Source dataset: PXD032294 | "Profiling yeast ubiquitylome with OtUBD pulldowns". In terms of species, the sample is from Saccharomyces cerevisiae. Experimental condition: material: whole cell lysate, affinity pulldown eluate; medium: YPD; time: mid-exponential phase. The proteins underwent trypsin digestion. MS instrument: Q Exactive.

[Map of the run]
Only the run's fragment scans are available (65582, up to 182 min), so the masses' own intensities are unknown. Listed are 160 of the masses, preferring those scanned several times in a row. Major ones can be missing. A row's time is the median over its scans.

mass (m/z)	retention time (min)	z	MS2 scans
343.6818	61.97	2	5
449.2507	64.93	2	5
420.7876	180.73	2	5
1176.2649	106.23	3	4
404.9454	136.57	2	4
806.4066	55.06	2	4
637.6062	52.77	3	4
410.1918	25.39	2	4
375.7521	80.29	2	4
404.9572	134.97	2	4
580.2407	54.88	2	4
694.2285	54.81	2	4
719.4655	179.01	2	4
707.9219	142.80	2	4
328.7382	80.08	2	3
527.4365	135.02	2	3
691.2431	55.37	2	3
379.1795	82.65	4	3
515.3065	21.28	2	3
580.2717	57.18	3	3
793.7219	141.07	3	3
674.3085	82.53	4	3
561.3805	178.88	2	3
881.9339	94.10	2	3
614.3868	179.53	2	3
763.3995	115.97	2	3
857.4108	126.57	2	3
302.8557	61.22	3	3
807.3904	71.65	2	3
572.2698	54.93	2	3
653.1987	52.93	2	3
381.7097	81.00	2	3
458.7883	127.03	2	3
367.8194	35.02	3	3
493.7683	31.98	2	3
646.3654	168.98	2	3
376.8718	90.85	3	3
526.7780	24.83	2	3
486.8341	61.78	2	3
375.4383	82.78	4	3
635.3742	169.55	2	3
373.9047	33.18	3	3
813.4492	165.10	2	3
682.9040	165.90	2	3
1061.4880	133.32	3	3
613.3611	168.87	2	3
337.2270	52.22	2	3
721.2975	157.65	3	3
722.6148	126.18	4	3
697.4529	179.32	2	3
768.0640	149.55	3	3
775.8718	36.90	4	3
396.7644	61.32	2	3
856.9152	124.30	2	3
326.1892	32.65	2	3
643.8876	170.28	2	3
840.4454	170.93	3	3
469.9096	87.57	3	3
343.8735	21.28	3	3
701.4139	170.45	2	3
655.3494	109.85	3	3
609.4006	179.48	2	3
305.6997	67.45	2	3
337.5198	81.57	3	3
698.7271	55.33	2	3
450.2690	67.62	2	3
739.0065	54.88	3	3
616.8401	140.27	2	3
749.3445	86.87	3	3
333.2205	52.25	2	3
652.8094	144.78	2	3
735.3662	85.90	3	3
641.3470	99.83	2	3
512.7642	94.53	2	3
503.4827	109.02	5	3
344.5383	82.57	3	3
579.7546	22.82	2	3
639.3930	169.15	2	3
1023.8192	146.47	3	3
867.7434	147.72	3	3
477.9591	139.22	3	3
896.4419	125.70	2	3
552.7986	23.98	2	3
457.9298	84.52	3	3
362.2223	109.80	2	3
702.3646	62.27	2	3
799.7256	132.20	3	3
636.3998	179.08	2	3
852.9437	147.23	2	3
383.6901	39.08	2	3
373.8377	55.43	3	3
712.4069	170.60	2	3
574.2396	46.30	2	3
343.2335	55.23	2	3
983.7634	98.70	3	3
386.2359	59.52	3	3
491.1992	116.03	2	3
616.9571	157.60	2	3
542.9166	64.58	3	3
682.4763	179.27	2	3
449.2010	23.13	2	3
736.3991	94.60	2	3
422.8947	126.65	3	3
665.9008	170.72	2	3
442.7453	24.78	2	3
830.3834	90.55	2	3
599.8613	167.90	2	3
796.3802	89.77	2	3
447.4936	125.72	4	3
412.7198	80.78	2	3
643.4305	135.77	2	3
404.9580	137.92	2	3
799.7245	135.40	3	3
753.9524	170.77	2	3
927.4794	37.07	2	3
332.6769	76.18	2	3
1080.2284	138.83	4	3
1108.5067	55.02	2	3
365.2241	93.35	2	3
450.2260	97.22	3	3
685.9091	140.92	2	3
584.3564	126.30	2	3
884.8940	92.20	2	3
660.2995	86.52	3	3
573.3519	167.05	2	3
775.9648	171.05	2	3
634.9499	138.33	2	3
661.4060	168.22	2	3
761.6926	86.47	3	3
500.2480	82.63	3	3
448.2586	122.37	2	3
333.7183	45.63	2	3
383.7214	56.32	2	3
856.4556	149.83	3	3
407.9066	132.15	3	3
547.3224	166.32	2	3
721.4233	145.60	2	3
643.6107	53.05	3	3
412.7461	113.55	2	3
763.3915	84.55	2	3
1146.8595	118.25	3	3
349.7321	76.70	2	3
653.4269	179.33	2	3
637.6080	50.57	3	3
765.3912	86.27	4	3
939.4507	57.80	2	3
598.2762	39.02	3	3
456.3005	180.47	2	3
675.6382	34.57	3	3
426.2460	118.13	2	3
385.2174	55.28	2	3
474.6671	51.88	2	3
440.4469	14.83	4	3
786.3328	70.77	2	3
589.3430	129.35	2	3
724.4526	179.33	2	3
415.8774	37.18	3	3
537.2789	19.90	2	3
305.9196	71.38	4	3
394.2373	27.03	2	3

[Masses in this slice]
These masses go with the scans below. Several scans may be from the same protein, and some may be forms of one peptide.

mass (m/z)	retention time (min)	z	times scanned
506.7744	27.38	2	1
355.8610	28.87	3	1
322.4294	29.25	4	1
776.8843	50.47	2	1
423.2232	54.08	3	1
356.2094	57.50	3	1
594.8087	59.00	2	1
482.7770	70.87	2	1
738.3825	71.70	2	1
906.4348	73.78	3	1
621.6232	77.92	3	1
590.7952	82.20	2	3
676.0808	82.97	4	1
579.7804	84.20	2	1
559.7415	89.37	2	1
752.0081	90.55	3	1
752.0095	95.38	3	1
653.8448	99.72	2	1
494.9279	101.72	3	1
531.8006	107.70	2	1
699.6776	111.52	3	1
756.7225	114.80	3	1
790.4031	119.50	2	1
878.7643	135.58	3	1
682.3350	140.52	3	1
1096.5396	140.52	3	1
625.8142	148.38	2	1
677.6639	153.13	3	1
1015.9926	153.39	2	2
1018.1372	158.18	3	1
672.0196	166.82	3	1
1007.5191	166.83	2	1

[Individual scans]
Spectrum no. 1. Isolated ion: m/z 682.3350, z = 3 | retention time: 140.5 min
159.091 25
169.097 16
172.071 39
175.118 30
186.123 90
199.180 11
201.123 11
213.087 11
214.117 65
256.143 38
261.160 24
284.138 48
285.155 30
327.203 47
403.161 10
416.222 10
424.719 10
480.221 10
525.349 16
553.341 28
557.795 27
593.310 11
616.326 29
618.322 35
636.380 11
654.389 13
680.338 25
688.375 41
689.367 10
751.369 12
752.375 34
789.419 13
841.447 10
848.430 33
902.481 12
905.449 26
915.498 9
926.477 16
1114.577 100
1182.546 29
Ranked matches:
#1 NVIFFVTDGM[Oxidation]GPASLSM[Oxidation]AR (secure)
Protein: Repressible alkaline phosphatase (PHO8, P11491)
Peak annotations: y1 (175.118); y4 (480.221); y5 (593.310); y6 (680.338); y7 (751.369); y8 (848.430); y8++ (424.719); y9 (905.449); b2 (214.117); b3 (327.203); y4-CH4SO (416.222); y9-CH4SO (841.447); a2 (186.123)

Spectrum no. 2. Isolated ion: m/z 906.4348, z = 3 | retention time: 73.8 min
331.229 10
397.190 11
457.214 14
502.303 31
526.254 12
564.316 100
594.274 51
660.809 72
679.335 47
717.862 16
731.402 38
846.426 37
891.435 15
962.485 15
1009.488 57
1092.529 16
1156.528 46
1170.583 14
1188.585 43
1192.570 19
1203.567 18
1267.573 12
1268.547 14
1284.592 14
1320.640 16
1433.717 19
Ranked matches:
#1 GQDRHPTVATEQLQM[Oxidation]YDTQGNLAK (secure)
Protein: 5'-3' exoribonuclease 2 (RAT1, Q02792)
Peak annotations: y3 (331.229); y5 (502.303); y7 (731.402); y8 (846.426); y9 (1009.488); y10 (1156.528); y11 (1284.592); b4 (457.214); b5 (594.274); b8 (891.435); b9 (962.485); b11 (1192.570); b12 (1320.640); b12++ (660.809); b13 (1433.717); y10-CH4SO (1092.529); y11-NH3 (1267.573)

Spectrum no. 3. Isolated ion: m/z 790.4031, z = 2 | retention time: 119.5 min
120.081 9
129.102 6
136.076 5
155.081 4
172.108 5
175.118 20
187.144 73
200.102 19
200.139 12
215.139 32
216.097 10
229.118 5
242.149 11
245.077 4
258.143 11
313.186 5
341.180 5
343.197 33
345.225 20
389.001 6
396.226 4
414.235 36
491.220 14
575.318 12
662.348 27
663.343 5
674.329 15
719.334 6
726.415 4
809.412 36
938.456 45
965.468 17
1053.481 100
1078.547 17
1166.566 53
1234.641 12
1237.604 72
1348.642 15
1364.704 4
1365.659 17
Ranked matches:
#1 TLQAIDEFSTEGLR (secure)
Protein: Probable phospholipid-transporting ATPase DNF3 (DNF3, Q12674)
Peak annotations: y1 (175.118); y3 (345.225); y5 (575.318); y6 (662.348); y7 (809.412); y8 (938.456); y9 (1053.481); y10 (1166.566); y11 (1237.604); y12 (1365.659); b2 (215.139); b3 (343.197); b4 (414.235); y12-NH3 (1348.642); y12-H2O++ (674.329); b4-H2O (396.226); a2 (187.144); int. QA-CO (172.108); int. QA (200.102); int. ID (229.118); int. LQ (242.149); int. DE (245.077); int. LQA (313.186); imm(F) (120.081)

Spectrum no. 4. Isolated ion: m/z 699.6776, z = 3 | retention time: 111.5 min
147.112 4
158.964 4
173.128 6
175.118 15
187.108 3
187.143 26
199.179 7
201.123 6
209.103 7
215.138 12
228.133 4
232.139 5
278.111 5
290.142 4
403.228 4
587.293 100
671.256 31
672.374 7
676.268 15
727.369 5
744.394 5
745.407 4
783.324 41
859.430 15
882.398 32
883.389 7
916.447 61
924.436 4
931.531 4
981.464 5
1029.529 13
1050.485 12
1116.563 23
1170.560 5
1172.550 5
Ranked matches:
#1 AHN[Deamidated]GSSIDVVSIGDQNVLDR (probable)
Protein: Probable phospholipid-transporting ATPase DNF3 (DNF3, Q12674)
Peak annotations: y1 (175.118); y2 (290.142); y3 (403.228); y6 (744.394); y7 (859.430); y8 (916.447); y9 (1029.529); y10 (1116.563); b2 (209.103); b6++ (278.111); b8 (783.324); b9 (882.398); b10 (981.464); y6-NH3 (727.369); b11-H2O (1050.485); int. SI-CO (173.128); int. VS (187.108); int. SI (201.123)

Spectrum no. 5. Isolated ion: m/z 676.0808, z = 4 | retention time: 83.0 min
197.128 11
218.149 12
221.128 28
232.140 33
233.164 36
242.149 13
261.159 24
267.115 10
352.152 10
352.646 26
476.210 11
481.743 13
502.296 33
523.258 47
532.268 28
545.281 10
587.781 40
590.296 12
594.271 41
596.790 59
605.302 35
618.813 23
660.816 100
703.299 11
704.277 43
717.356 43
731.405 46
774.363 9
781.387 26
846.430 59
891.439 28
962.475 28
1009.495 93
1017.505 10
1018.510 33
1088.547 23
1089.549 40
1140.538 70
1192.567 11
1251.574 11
Compared with scan 2, this peptide measures about 15.99 Da lighter. Recurring here: scan 2's b8, b9, b11, b12++, y5, y7, y8 and y9. Shifted by that mass: that scan's y10 to 1140.538.
Ranked matches:
#1 GQDRHPTVATEQLQMYDTQGNLAK (secure)
Protein: 5'-3' exoribonuclease 2 (RAT1, Q02792)
Peak annotations: y2 (218.149); y5 (502.296); y7 (731.405); y8 (846.430); y9 (1009.495); y10 (1140.538); b5 (594.271); b8 (891.439); b9 (962.475); b9++ (481.743); b10++ (532.268); b11 (1192.567); b11++ (596.790); b12++ (660.816); b13++ (717.356); b14++ (781.387); y11-NH3 (1251.574); b7-H2O (774.363); b10-H2O++ (523.258); b11-H2O++ (587.781); int. QL (242.149)

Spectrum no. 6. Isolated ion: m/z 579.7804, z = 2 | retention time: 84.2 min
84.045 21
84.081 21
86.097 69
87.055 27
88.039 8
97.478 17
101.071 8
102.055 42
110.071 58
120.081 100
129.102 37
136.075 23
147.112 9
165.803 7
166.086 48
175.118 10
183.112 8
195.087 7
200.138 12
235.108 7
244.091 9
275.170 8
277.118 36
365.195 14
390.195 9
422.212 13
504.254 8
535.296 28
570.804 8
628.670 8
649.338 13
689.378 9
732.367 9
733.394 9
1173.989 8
Ranked matches:
#1 NLHGINTNEF (secure)
Protein: Uncharacterized protein TRE1 (TRE1, Q08919)
Peak annotations: y1 (166.086); b3 (365.195); b4 (422.212); b5 (535.296); b6 (649.338); y2-H2O (277.118); a1 (87.055); a2 (200.138); int. HG (195.087); int. NE (244.091); imm(E-H2O) (84.045); imm(L/I) (86.097); imm(E) (102.055); imm(H) (110.071); imm(F) (120.081)

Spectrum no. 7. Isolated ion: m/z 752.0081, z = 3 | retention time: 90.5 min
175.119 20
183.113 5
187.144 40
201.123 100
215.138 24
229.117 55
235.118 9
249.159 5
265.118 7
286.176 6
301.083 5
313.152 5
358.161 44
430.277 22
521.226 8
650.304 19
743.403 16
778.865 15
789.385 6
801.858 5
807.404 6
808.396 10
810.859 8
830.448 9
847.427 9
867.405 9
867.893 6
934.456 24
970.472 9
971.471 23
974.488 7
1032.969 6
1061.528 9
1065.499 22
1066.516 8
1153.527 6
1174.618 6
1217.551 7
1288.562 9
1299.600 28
Ranked matches:
#1 DLEYISSM[Oxidation]PHMSGTSGDAAIR (secure)
Protein: Uncharacterized protein TRE1 (TRE1, Q08919)
Peak annotations: y1 (175.119); y4 (430.277); y9 (847.427); y10 (934.456); y11 (1065.499); y13 (1299.600); y13++ (650.304); y16++ (810.859); y17++ (867.405); b2 (229.117); b3 (358.161); b4 (521.226); y16-CH4SO++ (778.865); y16-H2O++ (801.858); a2 (201.123); int. PH (235.118)

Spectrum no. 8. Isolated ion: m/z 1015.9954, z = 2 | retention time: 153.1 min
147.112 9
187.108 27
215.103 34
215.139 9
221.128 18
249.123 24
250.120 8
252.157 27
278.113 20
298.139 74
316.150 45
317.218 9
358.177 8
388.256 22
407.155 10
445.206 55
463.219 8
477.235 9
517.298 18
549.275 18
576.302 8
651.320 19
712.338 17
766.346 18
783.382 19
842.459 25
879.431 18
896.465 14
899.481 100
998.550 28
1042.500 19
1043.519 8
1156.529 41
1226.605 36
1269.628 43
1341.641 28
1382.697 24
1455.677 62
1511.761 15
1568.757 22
Ranked matches:
#1 LENYEILNYIDFNSQR (secure)
Protein: Probable phospholipid-transporting ATPase DNF3 (DNF3, Q12674)
Peak annotations: y5 (651.320); y6 (766.346); y7 (879.431); y8 (1042.500); y9 (1156.529); y10 (1269.628); y11 (1382.697); y12 (1511.761); a2 (215.139); int. ENY (407.155)

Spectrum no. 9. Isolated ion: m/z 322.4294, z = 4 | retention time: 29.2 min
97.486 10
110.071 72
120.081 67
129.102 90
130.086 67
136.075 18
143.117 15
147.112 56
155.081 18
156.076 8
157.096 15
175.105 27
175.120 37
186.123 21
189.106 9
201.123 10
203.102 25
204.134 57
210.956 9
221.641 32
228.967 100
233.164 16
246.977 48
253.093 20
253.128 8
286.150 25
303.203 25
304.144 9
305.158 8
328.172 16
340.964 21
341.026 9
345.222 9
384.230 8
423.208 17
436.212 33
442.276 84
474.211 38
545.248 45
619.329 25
Ranked matches:
#1 ERHPVHDIVGK (secure)
Protein: Uncharacterized protein TRE1 (TRE1, Q08919)
Peak annotations: y1 (147.112); y2 (204.134); y3 (303.203); b2 (286.150); b3 (423.208); b5 (619.329); b7++ (436.212); y1-H2O (129.102); y1-NH3 (130.086); y2-H2O (186.123); b3-H2O++ (203.102); imm(H) (110.071)

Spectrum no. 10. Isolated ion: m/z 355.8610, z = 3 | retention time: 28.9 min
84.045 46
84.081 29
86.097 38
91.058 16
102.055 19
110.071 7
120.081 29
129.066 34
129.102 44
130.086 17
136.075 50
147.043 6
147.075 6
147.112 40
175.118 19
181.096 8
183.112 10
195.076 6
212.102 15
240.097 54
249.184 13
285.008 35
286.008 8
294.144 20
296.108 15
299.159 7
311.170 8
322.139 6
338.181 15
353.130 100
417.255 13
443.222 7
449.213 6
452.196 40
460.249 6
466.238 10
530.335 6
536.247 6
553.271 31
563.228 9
Ranked matches:
#1 SKPTVSQYR (secure)
Protein: Heme A synthase COX15 (COX15, P40086)
Peak annotations: y1 (175.118); y2 (338.181); y3 (466.238); y4 (553.271); y3-NH3 (449.213); y4-NH3 (536.247); imm(Q-NH3) (84.045); imm(K-NH3) (84.081); imm(Y) (136.075)

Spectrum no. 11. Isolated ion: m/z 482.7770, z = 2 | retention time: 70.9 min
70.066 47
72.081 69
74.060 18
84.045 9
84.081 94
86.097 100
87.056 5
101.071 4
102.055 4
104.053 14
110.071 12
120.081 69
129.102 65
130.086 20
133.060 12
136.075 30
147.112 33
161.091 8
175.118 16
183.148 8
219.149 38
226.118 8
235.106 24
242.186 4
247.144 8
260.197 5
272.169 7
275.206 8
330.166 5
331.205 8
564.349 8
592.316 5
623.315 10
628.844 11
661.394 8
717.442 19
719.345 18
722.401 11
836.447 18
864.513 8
Ranked matches:
#1 KNFDSLLK (secure)
Protein: Repressible alkaline phosphatase (PHO8, P11491)
Peak annotations: y1 (147.112); y2 (260.197); y6 (722.401); y7 (836.447); y1-H2O (129.102); y1-NH3 (130.086); y2-H2O (242.186); b2-NH3 (226.118); imm(K-NH3) (84.081); imm(L/I) (86.097); imm(N) (87.056); imm(F) (120.081)

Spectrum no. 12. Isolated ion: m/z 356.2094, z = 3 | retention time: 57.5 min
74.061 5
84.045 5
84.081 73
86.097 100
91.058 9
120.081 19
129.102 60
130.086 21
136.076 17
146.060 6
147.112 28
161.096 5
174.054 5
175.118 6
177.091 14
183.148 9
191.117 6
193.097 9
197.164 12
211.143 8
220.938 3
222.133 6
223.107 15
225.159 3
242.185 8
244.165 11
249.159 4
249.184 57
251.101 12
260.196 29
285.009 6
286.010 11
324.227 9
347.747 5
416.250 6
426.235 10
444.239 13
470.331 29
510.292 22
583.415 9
Ranked matches:
#1 KVDTISYIK (secure)
Protein: Uncharacterized protein RSN1 (RSN1, Q03516)
Peak annotations: y1 (147.112); y1++ (74.061); y2 (260.196); y4 (510.292); b4 (444.239); y1-H2O (129.102); y1-NH3 (130.086); y2-H2O (242.185); b2-NH3 (211.143); b4-H2O (426.235); a4 (416.250); imm(K-NH3) (84.081); imm(L/I) (86.097); imm(Y) (136.076)

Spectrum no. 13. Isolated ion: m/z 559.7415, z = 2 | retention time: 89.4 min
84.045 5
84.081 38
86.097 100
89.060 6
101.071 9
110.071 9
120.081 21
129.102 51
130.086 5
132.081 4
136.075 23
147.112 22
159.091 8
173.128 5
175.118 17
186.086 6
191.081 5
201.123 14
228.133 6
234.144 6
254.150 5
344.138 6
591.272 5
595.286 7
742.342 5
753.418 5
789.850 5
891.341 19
Ranked matches:
#1 AGVC[Methylthio]FEYQR (probable)
Protein: Activator of C kinase protein 1 (ACK1, Q07622)
Peak annotations: y1 (175.118); y4 (595.286); y5 (742.342); y6 (891.341); b3 (228.133); a2 (101.071); imm(E-H2O) (84.045); imm(F) (120.081); imm(Y) (136.075)

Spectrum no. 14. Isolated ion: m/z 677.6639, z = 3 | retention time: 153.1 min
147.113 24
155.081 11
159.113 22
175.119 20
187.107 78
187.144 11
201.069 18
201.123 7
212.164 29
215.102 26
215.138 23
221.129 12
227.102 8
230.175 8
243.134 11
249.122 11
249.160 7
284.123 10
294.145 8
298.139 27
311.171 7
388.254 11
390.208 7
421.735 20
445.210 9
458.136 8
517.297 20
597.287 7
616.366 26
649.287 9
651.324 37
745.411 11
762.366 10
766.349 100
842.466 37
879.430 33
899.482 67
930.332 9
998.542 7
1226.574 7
Same neutral mass as scan 8, at another charge and at about the same time. Recurring here: scan 8's y5, y6 and y7.
Ranked matches:
#1 LENYEILNYIDFNSQR (secure)
Protein: Probable phospholipid-transporting ATPase DNF3 (DNF3, Q12674)
Peak annotations: y1 (175.119); y3 (390.208); y5 (651.324); y6 (766.349); y7 (879.430); b2 (243.134); b5 (649.287); b6 (762.366); a2 (215.138)

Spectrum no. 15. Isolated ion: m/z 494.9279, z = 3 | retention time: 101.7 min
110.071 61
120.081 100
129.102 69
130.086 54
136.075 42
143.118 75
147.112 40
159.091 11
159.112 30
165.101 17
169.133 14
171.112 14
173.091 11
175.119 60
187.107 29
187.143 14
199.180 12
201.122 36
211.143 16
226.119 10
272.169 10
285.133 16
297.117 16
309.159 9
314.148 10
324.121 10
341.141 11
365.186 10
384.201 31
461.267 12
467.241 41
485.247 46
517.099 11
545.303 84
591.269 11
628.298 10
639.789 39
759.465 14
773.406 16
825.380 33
Ranked matches:
#1 FHVTPQDIEQLR (secure)
Protein: 5'-3' exoribonuclease 2 (RAT1, Q02792)
Peak annotations: y1 (175.119); y4 (545.303); y6 (773.406); b2 (285.133); b3 (384.201); b4 (485.247); b7 (825.380); b4-H2O (467.241); int. VT (201.122); int. PQ (226.119); int. PQD (341.141); imm(H) (110.071); imm(F) (120.081)

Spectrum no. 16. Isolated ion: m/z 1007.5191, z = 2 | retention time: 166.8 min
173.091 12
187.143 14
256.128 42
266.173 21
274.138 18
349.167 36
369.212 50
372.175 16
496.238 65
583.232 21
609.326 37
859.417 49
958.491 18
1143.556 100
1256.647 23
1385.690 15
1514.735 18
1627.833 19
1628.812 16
Ranked matches:
#1 TATILEELGQVSYIFSDK (secure)
Protein: Probable phospholipid-transporting ATPase DNF3 (DNF3, Q12674)
Peak annotations: y3 (349.167); y4 (496.238); y5 (609.326); y7 (859.417); y8 (958.491); y10 (1143.556); y11 (1256.647); y12 (1385.690); y13 (1514.735); y14 (1627.833); b2 (173.091); b3 (274.138); b3-H2O (256.128); b4-H2O (369.212); int. LEE (372.175)

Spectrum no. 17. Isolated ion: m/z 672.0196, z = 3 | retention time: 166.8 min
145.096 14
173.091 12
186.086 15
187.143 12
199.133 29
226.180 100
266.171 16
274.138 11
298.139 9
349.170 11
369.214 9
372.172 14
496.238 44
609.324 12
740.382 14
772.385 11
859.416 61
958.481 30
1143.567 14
The same neutral mass as scan 16, in a different charge state and at about the same time. Recurring here: that scan's b2, b3, y3, y4, y5, y7, y8 and y10.
Ranked matches:
#1 TATILEELGQVSYIFSDK (secure)
Protein: Probable phospholipid-transporting ATPase DNF3 (DNF3, Q12674)
Peak annotations: y3 (349.170); y4 (496.238); y5 (609.324); y6 (772.385); y7 (859.416); y8 (958.481); y10 (1143.567); b2 (173.091); b3 (274.138); b4-H2O (369.214); b7-H2O (740.382); a2 (145.096); int. GQ (186.086); int. LEE (372.172)

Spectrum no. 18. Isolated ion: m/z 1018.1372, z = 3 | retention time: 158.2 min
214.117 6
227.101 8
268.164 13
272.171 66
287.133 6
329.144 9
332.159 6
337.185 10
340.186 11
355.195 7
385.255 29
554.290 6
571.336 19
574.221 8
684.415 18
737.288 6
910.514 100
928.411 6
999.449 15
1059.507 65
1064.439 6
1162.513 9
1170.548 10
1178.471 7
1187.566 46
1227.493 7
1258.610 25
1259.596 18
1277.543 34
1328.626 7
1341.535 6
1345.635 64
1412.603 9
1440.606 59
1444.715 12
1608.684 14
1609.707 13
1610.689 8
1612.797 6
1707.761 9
Ranked matches:
#1 VNDFDISHAYDYPAVSAQC[Methylthio]PELWIPR (secure)
Protein: Uncharacterized protein RSN1 (RSN1, Q03516)
Peak annotations: y2 (272.171); y3 (385.255); y4 (571.336); y5 (684.415); y7 (910.514); y8 (1059.507); y9 (1187.566); y10 (1258.610); y11 (1345.635); y12 (1444.715); y14 (1612.797); b2 (214.117); b3 (329.144); b8 (928.411); b9 (999.449); b10 (1162.513); b11 (1277.543); b12 (1440.606); b14 (1608.684); b15 (1707.761); y9-NH3 (1170.548); y11-NH3 (1328.626); b5-NH3 (574.221); a12 (1412.603); int. PE (227.101); int. PAV (268.164); int. SAQ (287.133); int. YPA (332.159); int. PEL (340.186); int. PAVS (355.195); int. PAVSAQ (554.290)

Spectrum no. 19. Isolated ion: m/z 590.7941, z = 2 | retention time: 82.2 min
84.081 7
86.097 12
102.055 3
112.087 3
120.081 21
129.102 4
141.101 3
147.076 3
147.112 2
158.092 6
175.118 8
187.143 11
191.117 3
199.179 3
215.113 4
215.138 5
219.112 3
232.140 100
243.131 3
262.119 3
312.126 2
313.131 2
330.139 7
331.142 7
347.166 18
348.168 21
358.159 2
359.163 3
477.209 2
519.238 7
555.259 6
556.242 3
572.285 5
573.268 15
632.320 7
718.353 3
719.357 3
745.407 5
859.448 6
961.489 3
Ranked matches:
#1 SSFNLINEEK (secure)
Protein: Uncharacterized protein RSN1 (RSN1, Q03516)
Peak annotations: y1 (147.112); y4 (519.238); y5 (632.320); y6 (745.407); y7 (859.448); y1-H2O (129.102); a2 (147.076); imm(K-NH3) (84.081); imm(L/I) (86.097); imm(E) (102.055); imm(F) (120.081)

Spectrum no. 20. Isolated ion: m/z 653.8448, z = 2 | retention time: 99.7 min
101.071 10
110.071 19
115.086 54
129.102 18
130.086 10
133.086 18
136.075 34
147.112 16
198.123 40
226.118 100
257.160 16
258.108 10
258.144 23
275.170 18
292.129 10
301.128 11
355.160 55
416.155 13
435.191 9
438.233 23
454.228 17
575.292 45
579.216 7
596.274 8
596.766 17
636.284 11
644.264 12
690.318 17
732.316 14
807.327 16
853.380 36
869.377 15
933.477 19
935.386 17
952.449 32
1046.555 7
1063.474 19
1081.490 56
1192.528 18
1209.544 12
Ranked matches:
#1 YPLGPDNVIYR (uncertain)
#2 KNNSQALSTSQK picked at isotope +1 (outside chance)
Protein: Probable phospholipid-transporting ATPase DNF3 (DNF3, Q12674), if the peptide is right
Peak annotations for the first candidate: y8 (933.477); y9 (1046.555); imm(Y) (136.075)

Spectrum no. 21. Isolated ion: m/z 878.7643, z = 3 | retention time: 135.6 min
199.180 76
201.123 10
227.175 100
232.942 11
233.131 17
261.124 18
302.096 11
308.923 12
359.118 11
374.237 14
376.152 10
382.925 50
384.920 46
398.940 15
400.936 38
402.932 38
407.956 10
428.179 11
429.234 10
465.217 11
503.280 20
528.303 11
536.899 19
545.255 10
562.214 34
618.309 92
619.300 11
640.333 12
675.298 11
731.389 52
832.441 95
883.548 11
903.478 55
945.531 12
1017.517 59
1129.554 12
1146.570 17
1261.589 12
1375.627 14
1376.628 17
Ranked matches:
#1 LLISDVSGVVEM[Oxidation]NDENATIDENLK (probable)
Protein: Uncharacterized protein RSN1 (RSN1, Q03516)
Peak annotations: y3 (374.237); y4 (503.280); y5 (618.309); y6 (731.389); y7 (832.441); y8 (903.478); y9 (1017.517); y10 (1146.570); y11 (1261.589); y12 (1375.627); b2 (227.175); a2 (199.180); int. IS (201.123); int. NDE (359.118); int. VEM[Oxidation] (376.152); int. LISD (429.234); y12 iso1 (1376.628)

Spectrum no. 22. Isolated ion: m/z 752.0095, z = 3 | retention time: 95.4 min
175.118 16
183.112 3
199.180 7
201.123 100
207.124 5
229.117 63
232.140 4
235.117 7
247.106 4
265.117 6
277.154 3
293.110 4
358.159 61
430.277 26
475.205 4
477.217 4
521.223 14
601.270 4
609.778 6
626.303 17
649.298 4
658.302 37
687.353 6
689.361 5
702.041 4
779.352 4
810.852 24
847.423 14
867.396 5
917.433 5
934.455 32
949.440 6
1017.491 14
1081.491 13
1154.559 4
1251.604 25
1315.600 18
The same precursor as scan 7, but 5 min later. A modification may sit on another residue here, which would move the fragments between the two sites. Shared peaks include scan 7's b3, b4, y1, y4, y9, y10, y16++ and y17++.
Ranked matches:
#1 DLEYISSMPHM[Oxidation]SGTSGDAAIR (secure)
Protein: Uncharacterized protein TRE1 (TRE1, Q08919)
Peak annotations: y1 (175.118); y4 (430.277); y7 (689.361); y9 (847.423); y10 (934.455); y11 (1081.491); y12++ (609.778); y13 (1315.600); y13++ (658.302); y16++ (810.852); y17++ (867.396); b2 (229.117); b3 (358.159); b4 (521.223); y10-NH3 (917.433); y11-CH4SO (1017.491); y12-NH3++ (601.270); y13-CH4SO (1251.604); y13-CH4SO++ (626.303); y13-H2O++ (649.298); a2 (201.123); int. PH-CO (207.124); int. PH (235.117); int. EY-CO (265.117); int. YI (277.154); int. EY (293.110)

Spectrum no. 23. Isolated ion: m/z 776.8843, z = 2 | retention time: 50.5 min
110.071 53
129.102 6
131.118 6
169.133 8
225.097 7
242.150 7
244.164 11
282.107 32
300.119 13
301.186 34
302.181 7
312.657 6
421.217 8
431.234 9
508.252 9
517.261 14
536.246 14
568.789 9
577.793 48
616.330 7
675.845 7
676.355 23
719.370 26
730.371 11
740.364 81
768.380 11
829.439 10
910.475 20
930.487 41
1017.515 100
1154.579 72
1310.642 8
Ranked matches:
#1 DSPVHSTVNVSEGPK (secure)
Protein: 5'-3' exoribonuclease 2 (RAT1, Q02792)
Peak annotations: y2 (244.164); y3 (301.186); y5 (517.261); y6 (616.330); y7 (730.371); y8 (829.439); y9 (930.487); y10 (1017.515); y11 (1154.579); y11++ (577.793); y14++ (719.370); b3 (300.119); b5 (536.246); y1-H2O (129.102); y11-H2O++ (568.789); b3-H2O (282.107); a5 (508.252); int. HS (225.097); int. SPVH (421.217); imm(H) (110.071)

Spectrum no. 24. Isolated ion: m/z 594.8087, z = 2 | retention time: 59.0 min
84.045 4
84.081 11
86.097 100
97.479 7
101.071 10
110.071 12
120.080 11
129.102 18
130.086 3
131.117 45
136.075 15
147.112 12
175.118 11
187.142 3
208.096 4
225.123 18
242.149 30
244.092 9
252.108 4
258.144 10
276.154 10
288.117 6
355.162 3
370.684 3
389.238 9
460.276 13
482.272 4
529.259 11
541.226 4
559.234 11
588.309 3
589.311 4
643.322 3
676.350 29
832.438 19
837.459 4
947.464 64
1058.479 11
Ranked matches:
#1 LQDGVSEAIEK (secure)
Protein: Probable phospholipid-transporting ATPase DNF3 (DNF3, Q12674)
Peak annotations: y1 (147.112); y2 (276.154); y3 (389.238); y4 (460.276); y5 (589.311); y6 (676.350); y8 (832.438); y9 (947.464); b2 (242.149); y1-H2O (129.102); y1-NH3 (130.086); y2-H2O (258.144); y10-H2O++ (529.259); b2-NH3 (225.123); int. QD (244.092); int. SEA (288.117); imm(E-H2O) (84.045); imm(K-NH3) (84.081); imm(L/I) (86.097); imm(Q) (101.071)

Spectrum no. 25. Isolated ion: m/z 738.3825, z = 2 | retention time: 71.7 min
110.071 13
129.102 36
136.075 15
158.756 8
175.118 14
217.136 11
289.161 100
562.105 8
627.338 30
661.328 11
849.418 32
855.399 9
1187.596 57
Ranked matches:
#1 ILREDVFAQDNR (probable)
Protein: 5'-3' exoribonuclease 2 (RAT1, Q02792)
Peak annotations: y1 (175.118); y2 (289.161); y7 (849.418); b5 (627.338); b10 (1187.596)

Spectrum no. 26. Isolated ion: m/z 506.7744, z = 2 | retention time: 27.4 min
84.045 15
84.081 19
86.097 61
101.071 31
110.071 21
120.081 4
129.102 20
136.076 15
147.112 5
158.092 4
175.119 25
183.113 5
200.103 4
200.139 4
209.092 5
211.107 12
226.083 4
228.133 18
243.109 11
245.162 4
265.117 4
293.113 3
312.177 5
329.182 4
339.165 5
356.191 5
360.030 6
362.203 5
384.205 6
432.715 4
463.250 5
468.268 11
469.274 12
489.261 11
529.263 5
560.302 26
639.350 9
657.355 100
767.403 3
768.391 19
Ranked matches:
#1 INQPPTGSAK (secure)
Protein: Activator of C kinase protein 1 (ACK1, Q07622)
Peak annotations: y1 (147.112); y4 (362.203); y5 (463.250); y6 (560.302); y7 (657.355); y7++ (329.182); b2 (228.133); b3 (356.191); y1-H2O (129.102); y7-H2O (639.350); y8-H2O (767.403); y8-NH3 (768.391); y8-H2O++ (384.205); b2-NH3 (211.107); b3-NH3 (339.165); a2 (200.139); int. NQ (243.109); imm(Q-NH3) (84.045); imm(K-NH3) (84.081); imm(L/I) (86.097); imm(Q) (101.071)

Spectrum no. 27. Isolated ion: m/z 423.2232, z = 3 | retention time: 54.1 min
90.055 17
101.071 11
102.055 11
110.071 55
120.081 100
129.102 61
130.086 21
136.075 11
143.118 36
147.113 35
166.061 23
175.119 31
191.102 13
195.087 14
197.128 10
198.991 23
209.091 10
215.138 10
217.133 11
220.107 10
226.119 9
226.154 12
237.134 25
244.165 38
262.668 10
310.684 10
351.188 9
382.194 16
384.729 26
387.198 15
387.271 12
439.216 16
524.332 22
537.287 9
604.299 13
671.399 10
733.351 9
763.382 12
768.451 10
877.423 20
Ranked matches:
#1 GHRPSLDNFPK (secure)
Protein: Probable phospholipid-transporting ATPase DNF3 (DNF3, Q12674)
Peak annotations: y1 (147.113); y2 (244.165); y9++ (537.287); b2 (195.087); b3 (351.188); b7 (763.382); b7++ (382.194); b8 (877.423); b8++ (439.216); y1-H2O (129.102); y1-NH3 (130.086); y2-H2O (226.154); imm(H) (110.071); imm(F) (120.081)

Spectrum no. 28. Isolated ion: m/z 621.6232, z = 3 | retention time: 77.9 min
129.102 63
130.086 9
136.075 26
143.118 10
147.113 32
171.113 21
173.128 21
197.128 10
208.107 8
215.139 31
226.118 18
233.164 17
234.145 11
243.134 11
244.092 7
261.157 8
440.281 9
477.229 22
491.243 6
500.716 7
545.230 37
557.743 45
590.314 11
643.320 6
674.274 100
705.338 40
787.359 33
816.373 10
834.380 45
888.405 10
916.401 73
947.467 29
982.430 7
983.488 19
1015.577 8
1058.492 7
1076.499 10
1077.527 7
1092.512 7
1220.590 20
Ranked matches:
#1 GRTDDEIELEDINESK (secure)
Protein: Probable phospholipid-transporting ATPase DNF3 (DNF3, Q12674)
Peak annotations: y1 (147.113); y2 (234.145); y4 (477.229); y5 (590.314); y6 (705.338); y7 (834.380); y8 (947.467); b5 (545.230); b6 (674.274); b7 (787.359); b8 (916.401); y1-H2O (129.102); y1-NH3 (130.086); y7-H2O (816.373); y9-H2O (1058.492); a8 (888.405); int. EI-CO (215.139); int. EI (243.134); int. NE (244.092)

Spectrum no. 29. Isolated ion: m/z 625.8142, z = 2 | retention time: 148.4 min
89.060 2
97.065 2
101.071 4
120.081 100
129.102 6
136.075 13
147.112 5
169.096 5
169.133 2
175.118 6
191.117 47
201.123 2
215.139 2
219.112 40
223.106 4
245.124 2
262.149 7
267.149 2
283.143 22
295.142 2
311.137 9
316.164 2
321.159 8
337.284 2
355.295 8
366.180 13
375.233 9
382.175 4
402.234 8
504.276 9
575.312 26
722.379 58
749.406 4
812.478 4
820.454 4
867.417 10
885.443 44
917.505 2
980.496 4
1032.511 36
Ranked matches:
#1 AFFYFAELSR (secure)
Protein: 5'-3' exoribonuclease 2 (RAT1, Q02792)
Peak annotations: y1 (175.118); y2 (262.149); y3 (375.233); y4 (504.276); y5 (575.312); y6 (722.379); y7 (885.443); y8 (1032.511); b2 (219.112); b3 (366.180); y2-NH3 (245.124); a2 (191.117); int. LS (201.123); int. FF-CO (267.149); int. FY-CO (283.143); int. FF (295.142); int. FY (311.137); int. YFA (382.175); imm(F) (120.081); imm(Y) (136.075)

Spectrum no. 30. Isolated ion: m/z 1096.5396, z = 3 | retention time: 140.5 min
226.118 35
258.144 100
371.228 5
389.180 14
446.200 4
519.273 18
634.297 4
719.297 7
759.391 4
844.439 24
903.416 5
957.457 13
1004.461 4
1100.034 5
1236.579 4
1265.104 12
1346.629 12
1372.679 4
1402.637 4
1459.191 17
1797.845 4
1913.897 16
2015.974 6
Ranked matches:
#1 SVALPQYGTGDALTPEWEGSIRDPIDATEAK (probable)
Protein: Uncharacterized protein TRE1 (TRE1, Q08919)
Peak annotations: y5 (519.273); y6 (634.297); y8 (844.439); y13 (1372.679); y17 (1913.897); y17++ (957.457); y20++ (1100.034); y23++ (1236.579); y24++ (1265.104); y25++ (1346.629); y27++ (1459.191); b3 (258.144); b4 (371.228); b7 (759.391); int. PQ (226.118); int. PQY (389.180); int. PQYG (446.200)

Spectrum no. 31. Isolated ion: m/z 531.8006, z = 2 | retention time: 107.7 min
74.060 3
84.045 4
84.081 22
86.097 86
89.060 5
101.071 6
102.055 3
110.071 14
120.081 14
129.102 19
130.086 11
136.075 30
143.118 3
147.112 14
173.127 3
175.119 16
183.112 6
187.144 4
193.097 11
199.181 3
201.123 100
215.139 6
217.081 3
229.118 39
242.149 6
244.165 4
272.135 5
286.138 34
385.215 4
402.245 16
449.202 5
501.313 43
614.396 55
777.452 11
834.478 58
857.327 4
Ranked matches:
#1 DLGYIVLNR (secure)
Protein: Probable phospholipid-transporting ATPase DNF3 (DNF3, Q12674)
Peak annotations: y1 (175.119); y3 (402.245); y4 (501.313); y5 (614.396); y6 (777.452); y7 (834.478); b2 (229.118); b3 (286.138); b4 (449.202); y2-NH3 (272.135); y3-NH3 (385.215); a2 (201.123); imm(L/I) (86.097); imm(Y) (136.075)

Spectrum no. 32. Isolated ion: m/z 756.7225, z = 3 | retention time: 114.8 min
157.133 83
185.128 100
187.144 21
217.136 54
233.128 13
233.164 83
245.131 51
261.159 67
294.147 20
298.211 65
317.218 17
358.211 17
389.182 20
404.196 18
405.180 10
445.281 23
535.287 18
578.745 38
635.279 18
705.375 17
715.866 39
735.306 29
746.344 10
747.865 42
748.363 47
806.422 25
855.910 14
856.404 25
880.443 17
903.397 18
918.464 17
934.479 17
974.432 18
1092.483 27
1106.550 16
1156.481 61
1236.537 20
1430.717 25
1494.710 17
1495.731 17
Ranked matches:
#1 AIIFISEPYQDNKDVIQM[Oxidation]K (probable)
Protein: Uncharacterized protein TRE1 (TRE1, Q08919)
Peak annotations: y2 (294.147); y4 (535.287); y9 (1106.550); y12 (1494.710); y12++ (747.865); y14++ (855.910); b2 (185.128); b3 (298.211); b4 (445.281); y3-H2O (404.196); y3-NH3 (405.180); y12-CH4SO (1430.717); y12-CH4SO++ (715.866); a2 (157.133); int. PYQ (389.182); int. PYQDNK (746.344); y12++ iso1 (748.363); y14++ iso1 (856.404)

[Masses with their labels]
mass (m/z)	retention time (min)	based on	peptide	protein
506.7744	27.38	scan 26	INQPPTGSAK	ACK1
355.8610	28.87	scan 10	SKPTVSQYR	COX15
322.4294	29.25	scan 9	ERHPVHDIVGK	TRE1
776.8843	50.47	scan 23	DSPVHSTVNVSEGPK	RAT1
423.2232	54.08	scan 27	GHRPSLDNFPK	DNF3
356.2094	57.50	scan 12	KVDTISYIK	RSN1
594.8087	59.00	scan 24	LQDGVSEAIEK	DNF3
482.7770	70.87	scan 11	KNFDSLLK	PHO8
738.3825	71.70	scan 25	ILREDVFAQDNR	RAT1
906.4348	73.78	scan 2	GQDRHPTVATEQLQM[Oxidation]YDTQGNLAK	RAT1
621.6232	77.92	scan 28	GRTDDEIELEDINESK	DNF3
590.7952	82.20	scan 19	SSFNLINEEK	RSN1
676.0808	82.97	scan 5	GQDRHPTVATEQLQMYDTQGNLAK	RAT1
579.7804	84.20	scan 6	NLHGINTNEF	TRE1
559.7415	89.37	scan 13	AGVC[Methylthio]FEYQR	ACK1
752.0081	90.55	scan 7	DLEYISSM[Oxidation]PHMSGTSGDAAIR	TRE1
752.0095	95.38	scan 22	DLEYISSMPHM[Oxidation]SGTSGDAAIR	TRE1
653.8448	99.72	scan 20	YPLGPDNVIYR (uncertain)	DNF3, if the peptide is right
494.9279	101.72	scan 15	FHVTPQDIEQLR	RAT1
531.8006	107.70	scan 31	DLGYIVLNR	DNF3
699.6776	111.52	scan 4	AHN[Deamidated]GSSIDVVSIGDQNVLDR	DNF3
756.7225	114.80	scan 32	AIIFISEPYQDNKDVIQM[Oxidation]K	TRE1
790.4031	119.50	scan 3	TLQAIDEFSTEGLR	DNF3
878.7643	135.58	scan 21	LLISDVSGVVEM[Oxidation]NDENATIDENLK	RSN1
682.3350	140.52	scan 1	NVIFFVTDGM[Oxidation]GPASLSM[Oxidation]AR	PHO8
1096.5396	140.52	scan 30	SVALPQYGTGDALTPEWEGSIRDPIDATEAK	TRE1
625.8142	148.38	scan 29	AFFYFAELSR	RAT1
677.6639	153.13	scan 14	LENYEILNYIDFNSQR	DNF3
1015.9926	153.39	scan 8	LENYEILNYIDFNSQR	DNF3
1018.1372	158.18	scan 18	VNDFDISHAYDYPAVSAQC[Methylthio]PELWIPR	RSN1
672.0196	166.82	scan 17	TATILEELGQVSYIFSDK	DNF3
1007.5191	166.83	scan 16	TATILEELGQVSYIFSDK	DNF3

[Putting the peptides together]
- Scans 1 and 11: 2 peptides of Repressible alkaline phosphatase (PHO8, P11491). These scans cover residues 68-86 and 256-263 of its 566 residues.
- Scans 2, 5, 15, 23, 25 and 29: 5 peptides of 5'-3' exoribonuclease 2 (RAT1, Q02792). These scans cover residues 250-261, 418-441, 573-587, 613-624 and 923-932 of its 1006 residues.
- Scans 3, 4, 8, 14, 16, 17, 24, 27, 28 and 31: 8 peptides of Probable phospholipid-transporting ATPase DNF3 (DNF3, Q12674). These scans cover residues 29-44, 550-567, 617-636, 647-657, 774-782, 802-817, 1021-1034 and 1092-1102 of its 1656 residues. Scan 20 may belong here too.
- Scans 6, 7, 9, 22, 30 and 32: 5 peptides of Uncharacterized protein TRE1 (TRE1, Q08919). These scans cover residues 164-184, 298-347, 400-410 and 774-783 of its 783 residues.
- Scans 12, 18, 19 and 21: 4 peptides of Uncharacterized protein RSN1 (RSN1, Q03516). These scans cover residues 56-65, 301-309, 848-873 and 881-904 of its 953 residues.
- Scans 13 and 26: 2 peptides of Activator of C kinase protein 1 (ACK1, Q07622). These scans cover residues 207-216 and 368-376 of its 623 residues.